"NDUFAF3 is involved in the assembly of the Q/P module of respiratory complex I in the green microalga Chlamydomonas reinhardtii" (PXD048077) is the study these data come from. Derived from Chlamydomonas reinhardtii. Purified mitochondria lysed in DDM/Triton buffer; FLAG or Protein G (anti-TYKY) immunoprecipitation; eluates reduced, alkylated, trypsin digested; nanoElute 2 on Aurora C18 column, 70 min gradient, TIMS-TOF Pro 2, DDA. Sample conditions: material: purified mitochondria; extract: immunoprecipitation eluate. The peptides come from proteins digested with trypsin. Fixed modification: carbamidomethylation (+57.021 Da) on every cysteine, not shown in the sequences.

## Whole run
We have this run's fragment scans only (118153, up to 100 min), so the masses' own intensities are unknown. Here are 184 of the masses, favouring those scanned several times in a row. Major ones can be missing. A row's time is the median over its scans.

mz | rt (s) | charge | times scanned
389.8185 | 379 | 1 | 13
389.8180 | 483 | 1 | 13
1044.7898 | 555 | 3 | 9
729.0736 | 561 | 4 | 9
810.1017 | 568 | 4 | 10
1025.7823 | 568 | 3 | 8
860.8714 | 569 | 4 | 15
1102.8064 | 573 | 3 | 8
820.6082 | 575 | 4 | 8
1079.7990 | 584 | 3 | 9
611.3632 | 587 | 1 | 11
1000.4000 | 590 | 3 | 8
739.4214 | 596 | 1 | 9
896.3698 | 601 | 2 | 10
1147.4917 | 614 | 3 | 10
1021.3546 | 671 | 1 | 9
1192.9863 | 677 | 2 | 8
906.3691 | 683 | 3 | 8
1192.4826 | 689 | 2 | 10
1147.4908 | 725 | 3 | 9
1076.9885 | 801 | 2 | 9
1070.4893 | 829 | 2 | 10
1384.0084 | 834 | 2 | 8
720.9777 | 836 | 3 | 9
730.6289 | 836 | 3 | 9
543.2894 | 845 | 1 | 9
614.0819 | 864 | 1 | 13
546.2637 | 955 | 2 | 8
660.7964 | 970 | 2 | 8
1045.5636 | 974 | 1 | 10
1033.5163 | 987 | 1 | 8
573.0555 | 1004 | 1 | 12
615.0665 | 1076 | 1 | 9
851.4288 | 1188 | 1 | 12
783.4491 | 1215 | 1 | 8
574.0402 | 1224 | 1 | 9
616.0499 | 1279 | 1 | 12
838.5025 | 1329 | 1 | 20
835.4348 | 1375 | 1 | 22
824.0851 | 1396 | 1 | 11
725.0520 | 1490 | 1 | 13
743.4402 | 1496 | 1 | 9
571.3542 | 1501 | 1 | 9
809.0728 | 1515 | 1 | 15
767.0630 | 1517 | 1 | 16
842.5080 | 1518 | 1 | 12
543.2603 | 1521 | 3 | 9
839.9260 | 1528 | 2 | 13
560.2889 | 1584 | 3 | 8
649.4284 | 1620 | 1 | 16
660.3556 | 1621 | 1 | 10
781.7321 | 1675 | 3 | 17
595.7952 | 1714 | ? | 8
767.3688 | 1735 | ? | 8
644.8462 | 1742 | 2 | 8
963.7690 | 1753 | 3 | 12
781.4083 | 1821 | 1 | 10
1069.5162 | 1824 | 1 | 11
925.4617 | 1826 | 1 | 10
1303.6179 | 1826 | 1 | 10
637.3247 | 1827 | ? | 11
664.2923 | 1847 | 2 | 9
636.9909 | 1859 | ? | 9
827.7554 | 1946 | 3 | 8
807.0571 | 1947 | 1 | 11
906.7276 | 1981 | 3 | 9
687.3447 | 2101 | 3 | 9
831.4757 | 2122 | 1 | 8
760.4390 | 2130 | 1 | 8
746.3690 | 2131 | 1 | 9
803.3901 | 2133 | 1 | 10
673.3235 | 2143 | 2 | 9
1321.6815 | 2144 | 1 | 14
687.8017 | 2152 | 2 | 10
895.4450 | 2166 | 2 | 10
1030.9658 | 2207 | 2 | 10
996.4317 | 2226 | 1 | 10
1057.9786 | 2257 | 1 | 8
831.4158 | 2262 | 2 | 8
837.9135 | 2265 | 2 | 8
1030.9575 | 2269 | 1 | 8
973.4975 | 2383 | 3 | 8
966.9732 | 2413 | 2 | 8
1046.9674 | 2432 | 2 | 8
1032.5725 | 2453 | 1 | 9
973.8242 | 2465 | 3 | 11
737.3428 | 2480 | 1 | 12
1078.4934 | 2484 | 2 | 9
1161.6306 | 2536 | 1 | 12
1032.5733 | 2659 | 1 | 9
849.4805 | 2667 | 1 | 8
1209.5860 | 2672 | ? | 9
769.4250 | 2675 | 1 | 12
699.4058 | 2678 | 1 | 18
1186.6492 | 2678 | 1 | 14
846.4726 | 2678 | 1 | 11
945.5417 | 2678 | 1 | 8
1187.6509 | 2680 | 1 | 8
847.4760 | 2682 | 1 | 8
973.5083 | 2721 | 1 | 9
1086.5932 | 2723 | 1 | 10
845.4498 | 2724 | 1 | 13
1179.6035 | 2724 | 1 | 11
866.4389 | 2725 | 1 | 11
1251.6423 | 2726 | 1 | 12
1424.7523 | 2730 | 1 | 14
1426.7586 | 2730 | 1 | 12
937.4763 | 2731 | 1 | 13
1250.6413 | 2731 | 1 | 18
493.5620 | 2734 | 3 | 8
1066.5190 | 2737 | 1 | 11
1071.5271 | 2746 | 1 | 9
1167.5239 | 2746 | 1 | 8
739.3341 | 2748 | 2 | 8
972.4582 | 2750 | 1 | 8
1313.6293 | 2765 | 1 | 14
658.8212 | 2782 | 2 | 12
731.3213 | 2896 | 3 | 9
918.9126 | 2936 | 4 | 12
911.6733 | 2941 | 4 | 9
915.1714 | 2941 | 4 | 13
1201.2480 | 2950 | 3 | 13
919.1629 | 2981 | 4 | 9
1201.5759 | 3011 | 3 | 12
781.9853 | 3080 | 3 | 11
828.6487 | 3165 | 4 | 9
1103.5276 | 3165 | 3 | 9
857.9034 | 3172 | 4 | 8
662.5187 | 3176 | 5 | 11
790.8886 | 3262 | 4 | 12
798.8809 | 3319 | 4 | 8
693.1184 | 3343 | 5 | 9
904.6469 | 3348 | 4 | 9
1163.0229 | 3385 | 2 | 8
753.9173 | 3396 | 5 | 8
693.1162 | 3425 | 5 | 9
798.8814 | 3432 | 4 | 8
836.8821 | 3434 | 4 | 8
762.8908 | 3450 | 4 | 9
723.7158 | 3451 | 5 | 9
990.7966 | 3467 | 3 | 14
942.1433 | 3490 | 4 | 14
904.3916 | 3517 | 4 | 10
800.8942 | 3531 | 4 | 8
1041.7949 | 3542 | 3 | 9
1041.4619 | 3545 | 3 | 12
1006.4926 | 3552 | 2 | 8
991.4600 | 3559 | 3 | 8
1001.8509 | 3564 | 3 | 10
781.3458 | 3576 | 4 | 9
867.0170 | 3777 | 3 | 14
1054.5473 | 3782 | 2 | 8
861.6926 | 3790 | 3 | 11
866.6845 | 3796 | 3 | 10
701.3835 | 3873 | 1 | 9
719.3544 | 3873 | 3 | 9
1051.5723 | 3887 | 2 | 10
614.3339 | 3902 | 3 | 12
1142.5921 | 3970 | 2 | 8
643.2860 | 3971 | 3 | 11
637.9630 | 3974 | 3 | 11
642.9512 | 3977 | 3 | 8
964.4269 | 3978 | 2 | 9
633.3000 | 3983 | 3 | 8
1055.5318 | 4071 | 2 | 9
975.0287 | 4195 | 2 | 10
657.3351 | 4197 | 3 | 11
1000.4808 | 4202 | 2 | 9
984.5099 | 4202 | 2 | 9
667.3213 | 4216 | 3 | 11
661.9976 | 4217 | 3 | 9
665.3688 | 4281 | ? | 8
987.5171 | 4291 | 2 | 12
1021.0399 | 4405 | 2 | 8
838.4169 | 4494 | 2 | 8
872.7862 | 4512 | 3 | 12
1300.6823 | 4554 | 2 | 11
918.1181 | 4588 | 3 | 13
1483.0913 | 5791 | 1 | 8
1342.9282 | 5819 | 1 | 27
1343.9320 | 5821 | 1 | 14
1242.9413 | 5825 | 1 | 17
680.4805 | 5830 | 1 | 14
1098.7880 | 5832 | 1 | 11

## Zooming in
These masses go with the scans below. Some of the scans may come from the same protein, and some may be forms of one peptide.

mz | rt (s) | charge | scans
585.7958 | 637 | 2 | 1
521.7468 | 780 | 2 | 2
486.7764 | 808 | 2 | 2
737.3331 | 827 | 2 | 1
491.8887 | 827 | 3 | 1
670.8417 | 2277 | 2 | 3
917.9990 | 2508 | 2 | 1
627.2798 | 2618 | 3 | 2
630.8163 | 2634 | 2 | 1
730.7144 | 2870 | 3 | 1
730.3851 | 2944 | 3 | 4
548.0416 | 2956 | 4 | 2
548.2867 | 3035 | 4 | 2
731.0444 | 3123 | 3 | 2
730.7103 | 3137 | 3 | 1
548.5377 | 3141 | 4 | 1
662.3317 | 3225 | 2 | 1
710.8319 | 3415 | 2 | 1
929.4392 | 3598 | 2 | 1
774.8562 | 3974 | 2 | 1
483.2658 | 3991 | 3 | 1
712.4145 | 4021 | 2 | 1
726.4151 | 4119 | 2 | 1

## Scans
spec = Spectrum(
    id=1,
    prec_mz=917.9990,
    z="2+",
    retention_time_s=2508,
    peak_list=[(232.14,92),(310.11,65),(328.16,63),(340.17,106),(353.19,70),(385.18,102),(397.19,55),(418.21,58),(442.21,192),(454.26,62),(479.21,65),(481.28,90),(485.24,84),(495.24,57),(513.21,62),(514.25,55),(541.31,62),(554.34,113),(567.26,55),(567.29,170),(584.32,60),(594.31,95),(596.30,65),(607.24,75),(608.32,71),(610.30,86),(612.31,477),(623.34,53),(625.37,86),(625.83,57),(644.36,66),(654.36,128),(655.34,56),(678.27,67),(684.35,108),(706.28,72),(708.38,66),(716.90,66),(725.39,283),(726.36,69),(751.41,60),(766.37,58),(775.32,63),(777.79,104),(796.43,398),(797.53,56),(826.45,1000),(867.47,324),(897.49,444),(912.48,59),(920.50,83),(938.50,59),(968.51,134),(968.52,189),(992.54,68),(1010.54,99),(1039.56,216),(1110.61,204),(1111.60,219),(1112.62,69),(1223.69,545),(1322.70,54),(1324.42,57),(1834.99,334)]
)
Candidate sequences:
#1 GGQAAGAVLAAAAPAGQLQGR - 90%
Peaks accounted for:
232.14: y2
826.45: y8
897.49: y9
968.52: y10
1039.56: y11
1110.61: y12
1223.69: y13
385.18: b5
442.21: b6
612.31: b8
725.39: b9
796.43: b10
867.47: b11
938.50: b12
584.32: y5-NH3
495.24: b7-H2O
920.50: b12-H2O
1834.99: precursor
328.16: int GQAA

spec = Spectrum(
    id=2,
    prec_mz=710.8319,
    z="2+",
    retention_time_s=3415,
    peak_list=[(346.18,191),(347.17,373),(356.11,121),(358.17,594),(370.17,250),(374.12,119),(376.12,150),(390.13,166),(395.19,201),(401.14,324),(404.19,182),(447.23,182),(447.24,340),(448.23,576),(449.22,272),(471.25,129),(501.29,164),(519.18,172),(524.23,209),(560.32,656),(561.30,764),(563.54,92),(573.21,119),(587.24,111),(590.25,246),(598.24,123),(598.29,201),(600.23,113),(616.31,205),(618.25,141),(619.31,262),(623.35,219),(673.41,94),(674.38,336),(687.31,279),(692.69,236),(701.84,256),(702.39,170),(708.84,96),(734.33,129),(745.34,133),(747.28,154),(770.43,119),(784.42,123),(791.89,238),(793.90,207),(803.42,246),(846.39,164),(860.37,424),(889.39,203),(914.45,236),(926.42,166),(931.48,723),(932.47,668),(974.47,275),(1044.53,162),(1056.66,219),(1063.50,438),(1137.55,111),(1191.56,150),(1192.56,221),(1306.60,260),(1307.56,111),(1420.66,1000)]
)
Candidate sequences:
#1 LDEMEELLTGN[+0.9840]R - 40%
Peaks accounted for:
347.17: y3
561.30: y5
674.38: y6
803.42: y7
932.47: y8
1063.50: y9
1192.56: y10
1307.56: y11
358.17: b3
618.25: b5
747.28: b6
860.37: b7
914.45: y8-H2O
600.23: b5-H2O
590.25: a5
701.84: precursor-H2O^2
1420.66: precursor
376.12: int DEM
390.13: int EME

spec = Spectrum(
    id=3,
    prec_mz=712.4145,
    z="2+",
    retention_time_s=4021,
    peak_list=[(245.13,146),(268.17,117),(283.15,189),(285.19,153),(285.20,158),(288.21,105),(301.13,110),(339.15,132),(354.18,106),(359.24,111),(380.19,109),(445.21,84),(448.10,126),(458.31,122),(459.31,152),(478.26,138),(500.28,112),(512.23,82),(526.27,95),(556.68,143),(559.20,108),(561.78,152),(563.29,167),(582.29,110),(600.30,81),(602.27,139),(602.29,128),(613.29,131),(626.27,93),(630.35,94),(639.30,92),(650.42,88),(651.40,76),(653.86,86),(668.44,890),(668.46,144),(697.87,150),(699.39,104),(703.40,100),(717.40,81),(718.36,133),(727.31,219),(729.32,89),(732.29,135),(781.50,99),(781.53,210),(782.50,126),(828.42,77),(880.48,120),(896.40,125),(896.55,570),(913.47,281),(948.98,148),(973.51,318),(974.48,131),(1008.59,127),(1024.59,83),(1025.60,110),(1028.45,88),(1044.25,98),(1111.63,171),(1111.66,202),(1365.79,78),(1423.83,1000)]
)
Candidate sequences:
#1 VGGVSQDLPIGLLR - 90%
Peaks accounted for:
288.21: y2
458.31: y4
668.44: y6
781.53: y7
896.55: y8
1111.66: y10
626.27: b7-NH3
703.40: precursor-H2O^2
1423.83: precursor

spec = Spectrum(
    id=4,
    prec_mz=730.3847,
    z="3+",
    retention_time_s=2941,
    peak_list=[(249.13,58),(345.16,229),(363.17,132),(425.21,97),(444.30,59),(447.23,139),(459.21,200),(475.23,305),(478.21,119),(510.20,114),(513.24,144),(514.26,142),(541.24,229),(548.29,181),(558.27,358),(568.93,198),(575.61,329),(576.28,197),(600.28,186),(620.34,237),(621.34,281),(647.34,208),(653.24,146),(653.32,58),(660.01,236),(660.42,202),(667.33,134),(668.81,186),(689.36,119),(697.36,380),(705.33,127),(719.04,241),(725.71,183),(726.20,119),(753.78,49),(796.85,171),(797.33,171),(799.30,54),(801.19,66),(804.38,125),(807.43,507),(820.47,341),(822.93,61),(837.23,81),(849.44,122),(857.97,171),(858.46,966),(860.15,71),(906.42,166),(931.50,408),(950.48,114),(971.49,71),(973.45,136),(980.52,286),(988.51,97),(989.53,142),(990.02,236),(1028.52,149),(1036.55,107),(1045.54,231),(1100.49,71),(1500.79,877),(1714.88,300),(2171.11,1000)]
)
Candidate sequences:
#1 VNNFTLNFGPQHPAAHGVLR - 90%
Peaks accounted for:
444.30: y4
820.47: y8
620.34: y12^2
1500.79: y14
807.43: y15^2
857.97: y16^2
931.50: y17^2
988.51: y18^2
1045.54: y19^2
697.36: y19^3
475.23: b4
576.28: b5
689.36: b6
950.48: b8
849.44: y16-NH3^2
1036.55: y19-H2O^2
558.27: b5-H2O
548.29: a5

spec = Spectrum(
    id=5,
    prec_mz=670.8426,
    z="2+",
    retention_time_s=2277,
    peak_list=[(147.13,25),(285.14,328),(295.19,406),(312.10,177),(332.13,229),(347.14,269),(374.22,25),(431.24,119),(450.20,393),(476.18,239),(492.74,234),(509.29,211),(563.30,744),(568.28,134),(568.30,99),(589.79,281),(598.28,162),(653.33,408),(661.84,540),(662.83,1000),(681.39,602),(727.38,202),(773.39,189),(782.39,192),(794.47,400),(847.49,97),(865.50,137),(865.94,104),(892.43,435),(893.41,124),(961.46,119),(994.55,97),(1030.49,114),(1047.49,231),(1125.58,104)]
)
Candidate sequences:
#1 QSMEALIHHFK - 99%
Peaks accounted for:
431.24: y3
568.30: y4
681.39: y5
794.47: y6
865.50: y7
994.55: y8
1125.58: y9
563.30: y9^2
347.14: b3
476.18: b4
773.39: b7
1047.49: b9
892.43: b8-H2O
893.41: b8-NH3
1030.49: b9-NH3
661.84: precursor-H2O^2

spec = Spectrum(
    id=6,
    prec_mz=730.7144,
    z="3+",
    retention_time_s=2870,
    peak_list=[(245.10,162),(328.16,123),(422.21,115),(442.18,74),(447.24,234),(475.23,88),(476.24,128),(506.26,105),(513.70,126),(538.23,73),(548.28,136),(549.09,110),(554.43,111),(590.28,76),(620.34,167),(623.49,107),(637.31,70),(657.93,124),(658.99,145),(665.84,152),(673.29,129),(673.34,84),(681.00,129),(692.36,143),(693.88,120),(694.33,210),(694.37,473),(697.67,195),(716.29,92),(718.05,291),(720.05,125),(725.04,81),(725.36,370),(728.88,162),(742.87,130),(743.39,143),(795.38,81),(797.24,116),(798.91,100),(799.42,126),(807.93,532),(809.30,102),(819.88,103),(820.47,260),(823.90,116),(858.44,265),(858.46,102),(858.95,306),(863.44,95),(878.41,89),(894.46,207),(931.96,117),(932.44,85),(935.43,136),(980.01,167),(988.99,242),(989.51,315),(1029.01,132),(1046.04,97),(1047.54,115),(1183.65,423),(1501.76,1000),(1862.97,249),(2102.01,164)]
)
Against scan 4, this peptide measures about 0.99 Da heavier. Recurring here: that scan's b4, y8 and y12^2. Moved by the same mass, divided by the ion's charge: scan 4's y14 to 1501.76, y15^2 to 807.93, y16^2 to 858.46, y18^2 to 988.99, y19^2 to 1046.04.
Candidate sequences:
#1 VNNFTLN[+0.9840]FGPQHPAAHGVLR - 80%
#2 VNNFTLNFGPQ[+0.9840]HPAAHGVLR - 10%
Peaks accounted for under the best match:
820.47: y8
620.34: y12^2
693.88: y13^2
1501.76: y14
807.93: y15^2
858.46: y16^2
1862.97: y17
988.99: y18^2
1046.04: y19^2
328.16: b3
475.23: b4
742.87: y14-NH3^2
799.42: y15-NH3^2
980.01: y18-H2O^2
725.36: b13-H2O^2
447.24: a4
725.04: precursor-NH3^3

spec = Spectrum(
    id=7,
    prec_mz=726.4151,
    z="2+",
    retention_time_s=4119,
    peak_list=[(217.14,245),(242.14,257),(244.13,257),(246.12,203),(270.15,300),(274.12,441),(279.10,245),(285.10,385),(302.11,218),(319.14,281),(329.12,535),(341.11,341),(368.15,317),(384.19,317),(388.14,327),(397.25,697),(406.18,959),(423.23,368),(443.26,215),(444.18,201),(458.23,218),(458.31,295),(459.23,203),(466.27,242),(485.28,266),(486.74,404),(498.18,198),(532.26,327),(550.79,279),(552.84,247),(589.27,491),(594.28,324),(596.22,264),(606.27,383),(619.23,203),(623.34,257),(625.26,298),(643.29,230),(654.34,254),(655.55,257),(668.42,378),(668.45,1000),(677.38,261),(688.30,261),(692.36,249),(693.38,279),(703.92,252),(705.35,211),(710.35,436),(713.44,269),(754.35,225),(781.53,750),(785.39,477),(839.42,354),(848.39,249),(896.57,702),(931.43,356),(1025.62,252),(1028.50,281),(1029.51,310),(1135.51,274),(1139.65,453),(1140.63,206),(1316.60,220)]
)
Candidate sequences:
#1 VGGVS[+27.9949]QDLPIGLLR - 40%
Peaks accounted for:
458.31: y4
668.45: y6
781.53: y7
896.57: y8
1139.65: y10

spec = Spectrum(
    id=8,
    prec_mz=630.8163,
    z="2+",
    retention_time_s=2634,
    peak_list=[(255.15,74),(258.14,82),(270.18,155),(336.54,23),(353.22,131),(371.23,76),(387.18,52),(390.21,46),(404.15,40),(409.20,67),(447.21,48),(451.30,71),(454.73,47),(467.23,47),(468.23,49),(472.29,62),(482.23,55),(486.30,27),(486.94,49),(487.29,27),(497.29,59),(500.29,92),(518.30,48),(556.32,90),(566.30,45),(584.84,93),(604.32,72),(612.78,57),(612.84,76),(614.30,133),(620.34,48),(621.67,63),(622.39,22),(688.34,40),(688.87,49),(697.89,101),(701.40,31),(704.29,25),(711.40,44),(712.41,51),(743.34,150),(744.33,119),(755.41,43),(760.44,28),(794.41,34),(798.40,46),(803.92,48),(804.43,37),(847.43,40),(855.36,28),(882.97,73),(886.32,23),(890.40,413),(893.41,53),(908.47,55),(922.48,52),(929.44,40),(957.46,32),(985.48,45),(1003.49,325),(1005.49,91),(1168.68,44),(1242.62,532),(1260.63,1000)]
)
Candidate sequences:
#1 EKLFEFYER - 99%
Peaks accounted for:
467.23: y3
614.30: y4
743.34: y5
890.40: y6
1003.49: y7
566.30: y8^2
258.14: b2
371.23: b3
518.30: b4
794.41: b6
957.46: b7
985.48: y7-H2O
353.22: b3-H2O
500.29: b4-H2O
1260.63: precursor

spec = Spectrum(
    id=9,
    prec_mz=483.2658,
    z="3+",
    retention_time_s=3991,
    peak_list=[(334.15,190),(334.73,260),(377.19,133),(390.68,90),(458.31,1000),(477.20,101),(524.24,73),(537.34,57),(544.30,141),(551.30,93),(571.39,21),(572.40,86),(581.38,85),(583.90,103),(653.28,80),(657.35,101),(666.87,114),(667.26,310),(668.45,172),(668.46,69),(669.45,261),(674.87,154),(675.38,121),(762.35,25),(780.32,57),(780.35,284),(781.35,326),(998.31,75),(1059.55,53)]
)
Candidate sequences:
#1 VGGVSQDLPIGLLR with an aluminium ion in place of three protons (+23.958 Da) (unlocalised) - 40%
Peaks accounted for:
458.31: y4
571.39: y5
668.45: y6
334.73: y6^2
674.87: y13^2
667.26: b7
780.35: b8
762.35: b8-H2O

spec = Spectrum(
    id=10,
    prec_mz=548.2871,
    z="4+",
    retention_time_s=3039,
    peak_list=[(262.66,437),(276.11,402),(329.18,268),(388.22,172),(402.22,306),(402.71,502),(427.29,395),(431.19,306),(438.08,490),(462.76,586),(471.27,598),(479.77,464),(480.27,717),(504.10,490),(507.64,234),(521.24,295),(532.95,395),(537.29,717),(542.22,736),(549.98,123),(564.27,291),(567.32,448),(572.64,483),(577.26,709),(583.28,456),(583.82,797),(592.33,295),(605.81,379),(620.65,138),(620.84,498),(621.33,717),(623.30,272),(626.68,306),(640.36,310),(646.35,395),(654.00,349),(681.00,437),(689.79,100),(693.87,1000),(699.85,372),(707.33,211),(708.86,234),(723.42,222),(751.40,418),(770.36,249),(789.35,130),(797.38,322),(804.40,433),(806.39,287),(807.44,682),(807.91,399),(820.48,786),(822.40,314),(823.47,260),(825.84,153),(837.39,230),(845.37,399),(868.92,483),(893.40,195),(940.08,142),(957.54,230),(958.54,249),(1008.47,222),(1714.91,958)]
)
Relative to scan 4, the neutral mass is about 0.99 Da heavier. Shared peaks include scan 4's y8 and y15^2. Moved by the same mass: that scan's b5 to 577.26.
Candidate sequences:
#1 VN[+0.9840]NFTLNFGPQHPAAHGVLR - 60%
#2 VNN[+0.9840]FTLNFGPQHPAAHGVLR - 20%
Peaks accounted for under the best match:
723.42: y7
820.48: y8
957.54: y9
693.87: y13^2
807.44: y15^2
1714.91: y16
621.33: y17^3
577.26: b5
804.40: b7
1008.47: b9
958.54: y9 isotope

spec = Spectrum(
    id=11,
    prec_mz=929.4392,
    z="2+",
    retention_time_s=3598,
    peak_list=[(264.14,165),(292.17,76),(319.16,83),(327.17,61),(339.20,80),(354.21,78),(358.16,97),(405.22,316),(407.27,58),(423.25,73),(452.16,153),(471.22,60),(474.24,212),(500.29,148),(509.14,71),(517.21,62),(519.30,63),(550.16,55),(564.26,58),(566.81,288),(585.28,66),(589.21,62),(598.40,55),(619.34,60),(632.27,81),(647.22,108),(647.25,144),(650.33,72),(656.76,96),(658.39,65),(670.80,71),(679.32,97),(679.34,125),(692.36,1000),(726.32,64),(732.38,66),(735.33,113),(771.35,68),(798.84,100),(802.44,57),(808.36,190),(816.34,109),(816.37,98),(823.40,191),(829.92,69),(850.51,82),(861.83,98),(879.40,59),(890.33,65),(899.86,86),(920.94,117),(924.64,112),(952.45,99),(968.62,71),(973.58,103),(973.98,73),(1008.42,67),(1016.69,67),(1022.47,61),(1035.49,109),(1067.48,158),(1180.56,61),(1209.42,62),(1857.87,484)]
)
Candidate sequences:
#1 IIYQCLN[+0.9840]EMPDGLYK - 99%
Peaks accounted for:
423.25: y3
692.36: y6
823.40: y7
952.45: y8
1067.48: y9
1180.56: y10
670.80: y11^2
816.37: y13^2
1035.49: b8
726.32: y12-NH3^2
500.29: b4-H2O
920.94: precursor-NH3^2
1857.87: precursor
358.16: int LN[+0.9840]E
452.16: int YQC

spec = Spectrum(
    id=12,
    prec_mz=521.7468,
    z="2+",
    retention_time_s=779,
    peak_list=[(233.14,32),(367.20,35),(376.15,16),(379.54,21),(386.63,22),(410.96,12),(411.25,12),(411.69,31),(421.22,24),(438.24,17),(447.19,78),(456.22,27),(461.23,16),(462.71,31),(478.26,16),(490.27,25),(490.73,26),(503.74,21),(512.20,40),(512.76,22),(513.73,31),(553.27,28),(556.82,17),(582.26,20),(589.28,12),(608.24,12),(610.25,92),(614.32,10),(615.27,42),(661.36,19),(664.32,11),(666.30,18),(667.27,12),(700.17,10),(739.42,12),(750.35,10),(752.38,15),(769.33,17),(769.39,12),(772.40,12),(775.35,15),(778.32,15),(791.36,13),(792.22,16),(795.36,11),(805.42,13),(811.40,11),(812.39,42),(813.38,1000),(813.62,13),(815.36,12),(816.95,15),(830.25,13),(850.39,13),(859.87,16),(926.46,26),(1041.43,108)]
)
Candidate sequences:
#1 TQPYDAYGK - 90%
Peaks accounted for:
367.20: y3
438.24: y4
553.27: y5
813.38: y7
795.36: y7-H2O
462.71: y8-NH3^2
376.15: int PYD
447.19: int PYDA
610.25: int PYDAY
667.27: int PYDAYG

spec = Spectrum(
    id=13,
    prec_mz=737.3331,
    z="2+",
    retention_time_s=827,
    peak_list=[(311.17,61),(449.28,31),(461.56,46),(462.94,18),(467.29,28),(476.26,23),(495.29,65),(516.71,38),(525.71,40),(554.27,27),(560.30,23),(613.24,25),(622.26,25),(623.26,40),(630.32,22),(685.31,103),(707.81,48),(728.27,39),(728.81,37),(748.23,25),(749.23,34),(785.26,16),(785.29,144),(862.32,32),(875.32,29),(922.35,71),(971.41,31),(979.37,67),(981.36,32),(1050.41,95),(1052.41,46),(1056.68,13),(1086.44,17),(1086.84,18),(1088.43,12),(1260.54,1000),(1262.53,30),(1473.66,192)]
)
Candidate sequences:
#1 NVPIAGHGDCYDR - 99%
Peaks accounted for:
613.24: y4
728.27: y5
785.29: y6
922.35: y7
979.37: y8
1050.41: y9
525.71: y9^2
1260.54: y11
311.17: b3
495.29: b5
622.26: y11-NH3^2
728.81: precursor-NH3^2
1473.66: precursor
476.26: int PIAGH

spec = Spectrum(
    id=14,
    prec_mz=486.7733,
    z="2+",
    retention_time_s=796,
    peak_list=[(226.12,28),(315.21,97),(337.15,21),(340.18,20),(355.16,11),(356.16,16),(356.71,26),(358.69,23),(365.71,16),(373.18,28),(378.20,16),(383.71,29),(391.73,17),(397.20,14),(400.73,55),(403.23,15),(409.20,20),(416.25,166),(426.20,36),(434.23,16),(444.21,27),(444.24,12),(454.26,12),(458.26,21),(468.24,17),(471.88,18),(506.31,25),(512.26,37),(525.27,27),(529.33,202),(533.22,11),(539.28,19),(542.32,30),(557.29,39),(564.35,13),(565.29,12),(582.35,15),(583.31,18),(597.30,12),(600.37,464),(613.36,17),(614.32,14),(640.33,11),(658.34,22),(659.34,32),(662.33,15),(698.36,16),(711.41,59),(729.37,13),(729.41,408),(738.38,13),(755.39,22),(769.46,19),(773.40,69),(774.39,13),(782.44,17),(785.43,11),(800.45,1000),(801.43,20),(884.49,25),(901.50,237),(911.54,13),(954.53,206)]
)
Candidate sequences:
#1 ATAEALTPAK - 99%
Peaks accounted for:
315.21: y3
416.25: y4
529.33: y5
600.37: y6
729.41: y7
800.45: y8
400.73: y8^2
901.50: y9
373.18: b4
444.21: b5
557.29: b6
658.34: b7
755.39: b8
582.35: y6-H2O
711.41: y7-H2O
782.44: y8-H2O
391.73: y8-H2O^2
226.12: b3-H2O
355.16: b4-H2O
426.20: b5-H2O
539.28: b6-H2O
640.33: b7-H2O

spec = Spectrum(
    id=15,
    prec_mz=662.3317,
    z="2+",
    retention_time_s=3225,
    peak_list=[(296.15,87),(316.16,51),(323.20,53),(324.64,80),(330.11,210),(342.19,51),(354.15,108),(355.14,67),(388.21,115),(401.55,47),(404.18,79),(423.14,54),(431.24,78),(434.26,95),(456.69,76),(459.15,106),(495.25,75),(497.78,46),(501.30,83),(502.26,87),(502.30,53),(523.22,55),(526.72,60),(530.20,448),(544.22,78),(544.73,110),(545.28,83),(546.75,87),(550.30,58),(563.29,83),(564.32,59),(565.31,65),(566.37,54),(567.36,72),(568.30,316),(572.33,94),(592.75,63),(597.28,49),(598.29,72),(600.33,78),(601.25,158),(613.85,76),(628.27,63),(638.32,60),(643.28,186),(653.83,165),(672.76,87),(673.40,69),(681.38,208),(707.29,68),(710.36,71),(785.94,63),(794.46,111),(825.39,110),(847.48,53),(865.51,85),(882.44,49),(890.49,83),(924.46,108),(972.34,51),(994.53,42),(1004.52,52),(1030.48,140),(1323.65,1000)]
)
Against scan 5, the neutral mass is about 17.02 Da lighter. The peaks in common include scan 5's y3, y4, y5, y6, y7 and y9^2. Moved by the same mass: that scan's b3 to 330.11, b4 to 459.15, b9 to 1030.48.
Candidate sequences:
#1 [-17.0265]-QSMEALIHHFK - 99%
Peaks accounted for:
431.24: y3
568.30: y4
681.38: y5
794.46: y6
865.51: y7
994.53: y8
497.78: y8^2
563.29: y9^2
330.11: b3
459.15: b4
530.20: b5
643.28: b6
1030.48: b9
653.83: precursor-NH3^2
1323.65: precursor
Further peaks fit a co-eluting peptide: SDVVVDLVCYR [z=2] - y4 597.28, y5 710.36, y6 825.39, y7 924.46

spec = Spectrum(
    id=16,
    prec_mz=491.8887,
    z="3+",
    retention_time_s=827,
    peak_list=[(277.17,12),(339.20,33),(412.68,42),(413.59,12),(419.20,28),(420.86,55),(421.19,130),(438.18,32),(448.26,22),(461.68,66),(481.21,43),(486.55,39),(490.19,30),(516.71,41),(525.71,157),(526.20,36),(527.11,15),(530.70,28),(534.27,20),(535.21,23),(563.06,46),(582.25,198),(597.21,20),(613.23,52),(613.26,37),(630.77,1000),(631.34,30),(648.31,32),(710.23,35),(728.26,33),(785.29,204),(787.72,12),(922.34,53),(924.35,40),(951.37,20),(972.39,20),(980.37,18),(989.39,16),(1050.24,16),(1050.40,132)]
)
The same neutral mass as scan 13, at another charge and at about the same time. Shared peaks include that scan's y4, y5, y6, y7, y9 and y9^2.
Candidate sequences:
#1 NVPIAGHGDCYDR - 99%
Peaks accounted for:
613.23: y4
728.26: y5
785.29: y6
922.34: y7
461.68: y7^2
490.19: y8^2
1050.40: y9
525.71: y9^2
582.25: y10^2
630.77: y11^2
420.86: y11^3
516.71: y9-H2O^2
339.20: int PIAG

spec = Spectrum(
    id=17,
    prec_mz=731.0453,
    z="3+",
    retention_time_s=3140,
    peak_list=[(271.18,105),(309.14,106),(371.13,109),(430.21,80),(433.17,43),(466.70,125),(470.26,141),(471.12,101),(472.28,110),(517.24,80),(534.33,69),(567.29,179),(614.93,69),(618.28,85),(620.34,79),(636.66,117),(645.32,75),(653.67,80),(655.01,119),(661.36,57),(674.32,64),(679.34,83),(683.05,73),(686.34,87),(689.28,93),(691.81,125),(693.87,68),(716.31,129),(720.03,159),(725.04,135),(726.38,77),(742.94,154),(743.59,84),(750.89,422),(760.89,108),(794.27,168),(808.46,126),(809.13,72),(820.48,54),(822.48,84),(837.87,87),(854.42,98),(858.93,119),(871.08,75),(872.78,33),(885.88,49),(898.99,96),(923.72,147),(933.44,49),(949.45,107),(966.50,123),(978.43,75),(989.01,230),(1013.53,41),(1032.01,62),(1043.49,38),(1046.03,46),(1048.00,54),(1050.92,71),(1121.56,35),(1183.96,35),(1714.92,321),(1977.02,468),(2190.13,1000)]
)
Candidate sequences:
#1 VNN[+0.9840]FTLNFGPQHPAAHGVLR with an M+1 precursor - 45%
#2 VN[+0.9840]NFTLNFGPQHPAAHGVLR with an M+1 precursor - 5%
Peaks accounted for under the best match:
820.48: y8
620.34: y12^2
693.87: y13^2
750.89: y14^2
1714.92: y16
1977.02: y18
989.01: y18^2
1046.03: y19^2
933.44: b8-H2O
725.04: precursor-NH3^3
2190.13: precursor
430.21: int FGPQ

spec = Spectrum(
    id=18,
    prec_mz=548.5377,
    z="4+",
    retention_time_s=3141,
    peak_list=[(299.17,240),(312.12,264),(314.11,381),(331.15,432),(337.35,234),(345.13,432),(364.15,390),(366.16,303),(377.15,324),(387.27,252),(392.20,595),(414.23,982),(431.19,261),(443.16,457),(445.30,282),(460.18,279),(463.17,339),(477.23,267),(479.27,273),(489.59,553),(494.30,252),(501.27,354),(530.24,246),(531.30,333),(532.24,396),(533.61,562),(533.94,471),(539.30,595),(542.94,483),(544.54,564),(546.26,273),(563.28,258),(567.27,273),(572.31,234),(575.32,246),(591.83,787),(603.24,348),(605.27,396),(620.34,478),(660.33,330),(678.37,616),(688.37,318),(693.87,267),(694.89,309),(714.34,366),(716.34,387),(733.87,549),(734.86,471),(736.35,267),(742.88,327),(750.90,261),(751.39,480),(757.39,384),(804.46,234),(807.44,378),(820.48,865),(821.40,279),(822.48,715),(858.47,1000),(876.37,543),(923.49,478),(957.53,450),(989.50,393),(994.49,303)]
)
Candidate sequences:
#1 VNN[+0.9840]FTLNFGPQHPAAHGVLR with an M+1 precursor - 50%
#2 VNNFTLN[+0.9840]FGPQHPAAHGVLR with an M+1 precursor - 25%
#3 VN[+0.9840]N[+0.9840]FTLNFGPQHPAAHGVLR - 5%
Peaks accounted for under the best match:
387.27: y3
820.48: y8
957.53: y9
479.27: y9^2
591.83: y11^2
620.34: y12^2
693.87: y13^2
750.90: y14^2
807.44: y15^2
572.31: y16^3
312.12: b3-NH3
751.39: y14^2 isotope

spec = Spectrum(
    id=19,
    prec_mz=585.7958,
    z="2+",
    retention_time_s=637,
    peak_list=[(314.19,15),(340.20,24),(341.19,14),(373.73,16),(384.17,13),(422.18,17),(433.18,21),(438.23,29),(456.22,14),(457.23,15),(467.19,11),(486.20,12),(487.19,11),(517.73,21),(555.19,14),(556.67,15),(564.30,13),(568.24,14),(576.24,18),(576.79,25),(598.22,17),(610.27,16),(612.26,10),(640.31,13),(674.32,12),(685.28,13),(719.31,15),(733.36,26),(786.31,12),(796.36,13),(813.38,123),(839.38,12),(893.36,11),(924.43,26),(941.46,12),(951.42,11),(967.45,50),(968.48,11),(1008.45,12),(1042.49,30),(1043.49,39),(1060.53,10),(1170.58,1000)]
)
Candidate sequences:
#1 KTQPYDAYGK - 90%
Peaks accounted for:
438.23: y4
813.38: y7
1042.49: y9
733.36: b6
967.45: b8
796.36: y7-NH3
924.43: y8-NH3
340.20: b3-H2O
341.19: b3-NH3
576.79: precursor-H2O^2
1170.58: precursor
1043.49: y9 isotope

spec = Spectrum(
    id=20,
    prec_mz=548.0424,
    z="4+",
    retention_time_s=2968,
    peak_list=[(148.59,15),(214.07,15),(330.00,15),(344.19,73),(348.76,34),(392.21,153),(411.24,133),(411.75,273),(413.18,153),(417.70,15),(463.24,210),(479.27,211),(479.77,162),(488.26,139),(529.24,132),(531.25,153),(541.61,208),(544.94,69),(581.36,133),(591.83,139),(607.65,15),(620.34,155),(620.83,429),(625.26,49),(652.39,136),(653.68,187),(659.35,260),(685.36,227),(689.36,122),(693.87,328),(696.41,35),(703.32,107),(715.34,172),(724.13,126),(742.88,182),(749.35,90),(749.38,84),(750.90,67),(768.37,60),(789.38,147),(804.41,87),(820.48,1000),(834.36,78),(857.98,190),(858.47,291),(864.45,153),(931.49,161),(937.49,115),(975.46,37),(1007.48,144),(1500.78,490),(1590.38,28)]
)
Same neutral mass as scan 4, in a different charge state and at about the same time. Shared peaks include scan 4's b6, y8, y12^2, y14 and y17^2.
Candidate sequences:
#1 VNNFTLNFGPQHPAAHGVLR - 99%
Peaks accounted for:
581.36: y5
652.39: y6
820.48: y8
479.27: y9^2
591.83: y11^2
620.34: y12^2
693.87: y13^2
1500.78: y14
750.90: y14^2
931.49: y17^2
659.35: y18^3
689.36: b6
1007.48: b9
685.36: y13-NH3^2

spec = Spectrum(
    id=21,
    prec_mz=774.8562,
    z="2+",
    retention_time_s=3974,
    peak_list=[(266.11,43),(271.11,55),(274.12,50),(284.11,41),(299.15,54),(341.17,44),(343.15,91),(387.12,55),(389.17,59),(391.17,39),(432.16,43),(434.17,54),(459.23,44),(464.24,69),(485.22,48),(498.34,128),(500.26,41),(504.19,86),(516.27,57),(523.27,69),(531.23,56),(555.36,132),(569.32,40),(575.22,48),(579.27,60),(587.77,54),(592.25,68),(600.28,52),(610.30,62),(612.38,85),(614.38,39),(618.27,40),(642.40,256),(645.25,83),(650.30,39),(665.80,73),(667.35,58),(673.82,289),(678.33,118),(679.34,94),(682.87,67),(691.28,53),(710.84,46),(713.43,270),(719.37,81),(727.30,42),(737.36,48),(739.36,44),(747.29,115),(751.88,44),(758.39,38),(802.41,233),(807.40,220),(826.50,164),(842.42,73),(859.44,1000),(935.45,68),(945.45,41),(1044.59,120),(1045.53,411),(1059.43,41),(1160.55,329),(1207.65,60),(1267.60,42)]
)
Candidate sequences:
#1 MAWDWGCSGPILR - 99%
Peaks accounted for:
498.34: y4
555.36: y5
642.40: y6
802.41: y7
859.44: y8
1045.53: y9
523.27: y9^2
1160.55: y10
673.82: y11^2
389.17: b3
504.19: b4
747.29: b6
842.42: y8-NH3

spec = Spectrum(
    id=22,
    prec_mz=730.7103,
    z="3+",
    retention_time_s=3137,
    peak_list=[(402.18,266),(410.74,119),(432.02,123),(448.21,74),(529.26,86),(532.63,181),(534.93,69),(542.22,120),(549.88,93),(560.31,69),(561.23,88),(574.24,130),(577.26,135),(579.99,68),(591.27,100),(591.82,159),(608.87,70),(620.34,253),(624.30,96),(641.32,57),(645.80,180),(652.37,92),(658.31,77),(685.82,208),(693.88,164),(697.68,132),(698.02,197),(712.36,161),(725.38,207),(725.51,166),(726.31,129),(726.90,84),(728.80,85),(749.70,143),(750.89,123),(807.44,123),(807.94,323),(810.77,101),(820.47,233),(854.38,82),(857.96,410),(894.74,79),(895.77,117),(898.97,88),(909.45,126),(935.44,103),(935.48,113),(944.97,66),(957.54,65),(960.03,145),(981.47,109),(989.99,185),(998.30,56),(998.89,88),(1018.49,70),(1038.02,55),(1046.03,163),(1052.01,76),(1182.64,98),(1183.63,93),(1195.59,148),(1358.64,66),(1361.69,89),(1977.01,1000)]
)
Against scan 20, this peptide measures about 0.97 Da heavier. Shared peaks include scan 20's y8, y11^2, y12^2, y13^2 and y14^2.
Candidate sequences:
#1 VN[+0.9840]NFTLNFGPQHPAAHGVLR - 60%
#2 VNN[+0.9840]FTLNFGPQHPAAHGVLR - 30%
Peaks accounted for under the best match:
820.47: y8
410.74: y8^2
957.54: y9
1182.64: y11
591.82: y11^2
620.34: y12^2
693.88: y13^2
750.89: y14^2
807.44: y15^2
857.96: y16^2
1046.03: y19^2
697.68: y19^3
577.26: b5
685.82: b12^2
698.02: y19^3 isotope

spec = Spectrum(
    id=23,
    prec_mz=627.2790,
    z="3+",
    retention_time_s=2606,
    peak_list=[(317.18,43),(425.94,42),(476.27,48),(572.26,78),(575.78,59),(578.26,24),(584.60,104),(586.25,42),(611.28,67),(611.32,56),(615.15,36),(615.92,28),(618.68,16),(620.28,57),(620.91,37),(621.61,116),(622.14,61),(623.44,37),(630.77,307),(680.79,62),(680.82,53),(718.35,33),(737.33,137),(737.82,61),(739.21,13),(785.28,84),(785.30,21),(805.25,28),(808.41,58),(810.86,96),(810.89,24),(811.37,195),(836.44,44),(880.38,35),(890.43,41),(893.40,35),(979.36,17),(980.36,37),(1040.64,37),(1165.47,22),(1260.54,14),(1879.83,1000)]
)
Relative to scan 13, this peptide measures about 406.16 Da heavier. The peaks in common include that scan's y6, y8 and y11.
Candidate sequences:
#1 MQFNVPIAGHGDCYDR - 90%
Peaks accounted for:
785.28: y6
979.36: y8
1260.54: y11
630.77: y11^2
737.33: y13^2
810.86: y14^2
620.28: b5
621.61: precursor-NH3^3

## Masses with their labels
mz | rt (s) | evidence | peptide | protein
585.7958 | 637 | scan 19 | KTQPYDAYGK | NADH dehydrogenase subunit 7 (Q6V9A8)
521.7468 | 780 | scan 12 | TQPYDAYGK | NADH dehydrogenase subunit 7 (Q6V9A8)
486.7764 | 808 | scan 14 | ATAEALTPAK | NADH dehydrogenase subunit 7 (Q6V9A8)
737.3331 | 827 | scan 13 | NVPIAGHGDCYDR | NADH dehydrogenase subunit 7 (Q6V9A8)
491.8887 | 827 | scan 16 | NVPIAGHGDCYDR | NADH dehydrogenase subunit 7 (Q6V9A8)
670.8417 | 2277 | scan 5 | QSMEALIHHFK | NADH dehydrogenase subunit 7 (Q6V9A8)
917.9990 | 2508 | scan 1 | GGQAAGAVLAAAAPAGQLQGR | Uncharacterized protein (A0A2K3DXQ3)
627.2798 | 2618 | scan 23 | MQFNVPIAGHGDCYDR | NADH dehydrogenase subunit 7 (Q6V9A8)
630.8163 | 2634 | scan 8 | EKLFEFYER | NADH dehydrogenase subunit 7 (Q6V9A8)
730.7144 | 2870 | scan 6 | VNNFTLN[+0.9840]FGPQHPAAHGVLR (site uncertain) | NADH dehydrogenase subunit 7 (Q6V9A8)
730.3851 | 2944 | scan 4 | VNNFTLNFGPQHPAAHGVLR | NADH dehydrogenase subunit 7 (Q6V9A8)
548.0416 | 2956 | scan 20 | VNNFTLNFGPQHPAAHGVLR | NADH dehydrogenase subunit 7 (Q6V9A8)
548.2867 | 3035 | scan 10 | VN[+0.9840]NFTLNFGPQHPAAHGVLR (site uncertain) | NADH dehydrogenase subunit 7 (Q6V9A8)
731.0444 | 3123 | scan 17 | VNN[+0.9840]FTLNFGPQHPAAHGVLR with an M+1 precursor (only a guess) | NADH dehydrogenase subunit 7 (Q6V9A8), if the peptide is right
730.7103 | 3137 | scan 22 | VN[+0.9840]NFTLNFGPQHPAAHGVLR (site uncertain) | NADH dehydrogenase subunit 7 (Q6V9A8)
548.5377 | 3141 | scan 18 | VNN[+0.9840]FTLNFGPQHPAAHGVLR with an M+1 precursor (modification uncertain) | NADH dehydrogenase subunit 7 (Q6V9A8)
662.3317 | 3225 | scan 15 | [-17.0265]-QSMEALIHHFK | NADH dehydrogenase subunit 7 (Q6V9A8)
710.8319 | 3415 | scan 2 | LDEMEELLTGN[+0.9840]R (only a guess) | NADH dehydrogenase subunit 7 (Q6V9A8), if the peptide is right
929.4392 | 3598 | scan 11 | IIYQCLN[+0.9840]EMPDGLYK | NADH dehydrogenase subunit 7 (Q6V9A8)
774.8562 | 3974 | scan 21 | MAWDWGCSGPILR | NADH dehydrogenase subunit 7 (Q6V9A8)
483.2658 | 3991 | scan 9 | VGGVSQDLPIGLLR and an aluminium ion in place of three protons (+23.958 Da), position not fixed by the fragments (only a guess) | NADH dehydrogenase subunit 7 (Q6V9A8), if the peptide is right
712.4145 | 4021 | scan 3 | VGGVSQDLPIGLLR | NADH dehydrogenase subunit 7 (Q6V9A8)
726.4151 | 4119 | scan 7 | VGGVS[+27.9949]QDLPIGLLR (only a guess) | NADH dehydrogenase subunit 7 (Q6V9A8), if the peptide is right

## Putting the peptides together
- Scans 3, 4, 5, 6, 8, 10, 11, 12, 13, 14, 15, 16, 18, 19, 20, 21, 22 and 23: 11 peptides of NADH dehydrogenase subunit 7 (CHLRE_09g405850v5, Q6V9A8). These scans cover residues 71-100, 212-220, 233-246, 286-298, 308-333, 347-361 and 377-387 of its 467 residues. Scans 2, 7, 9 and 17 may belong here too.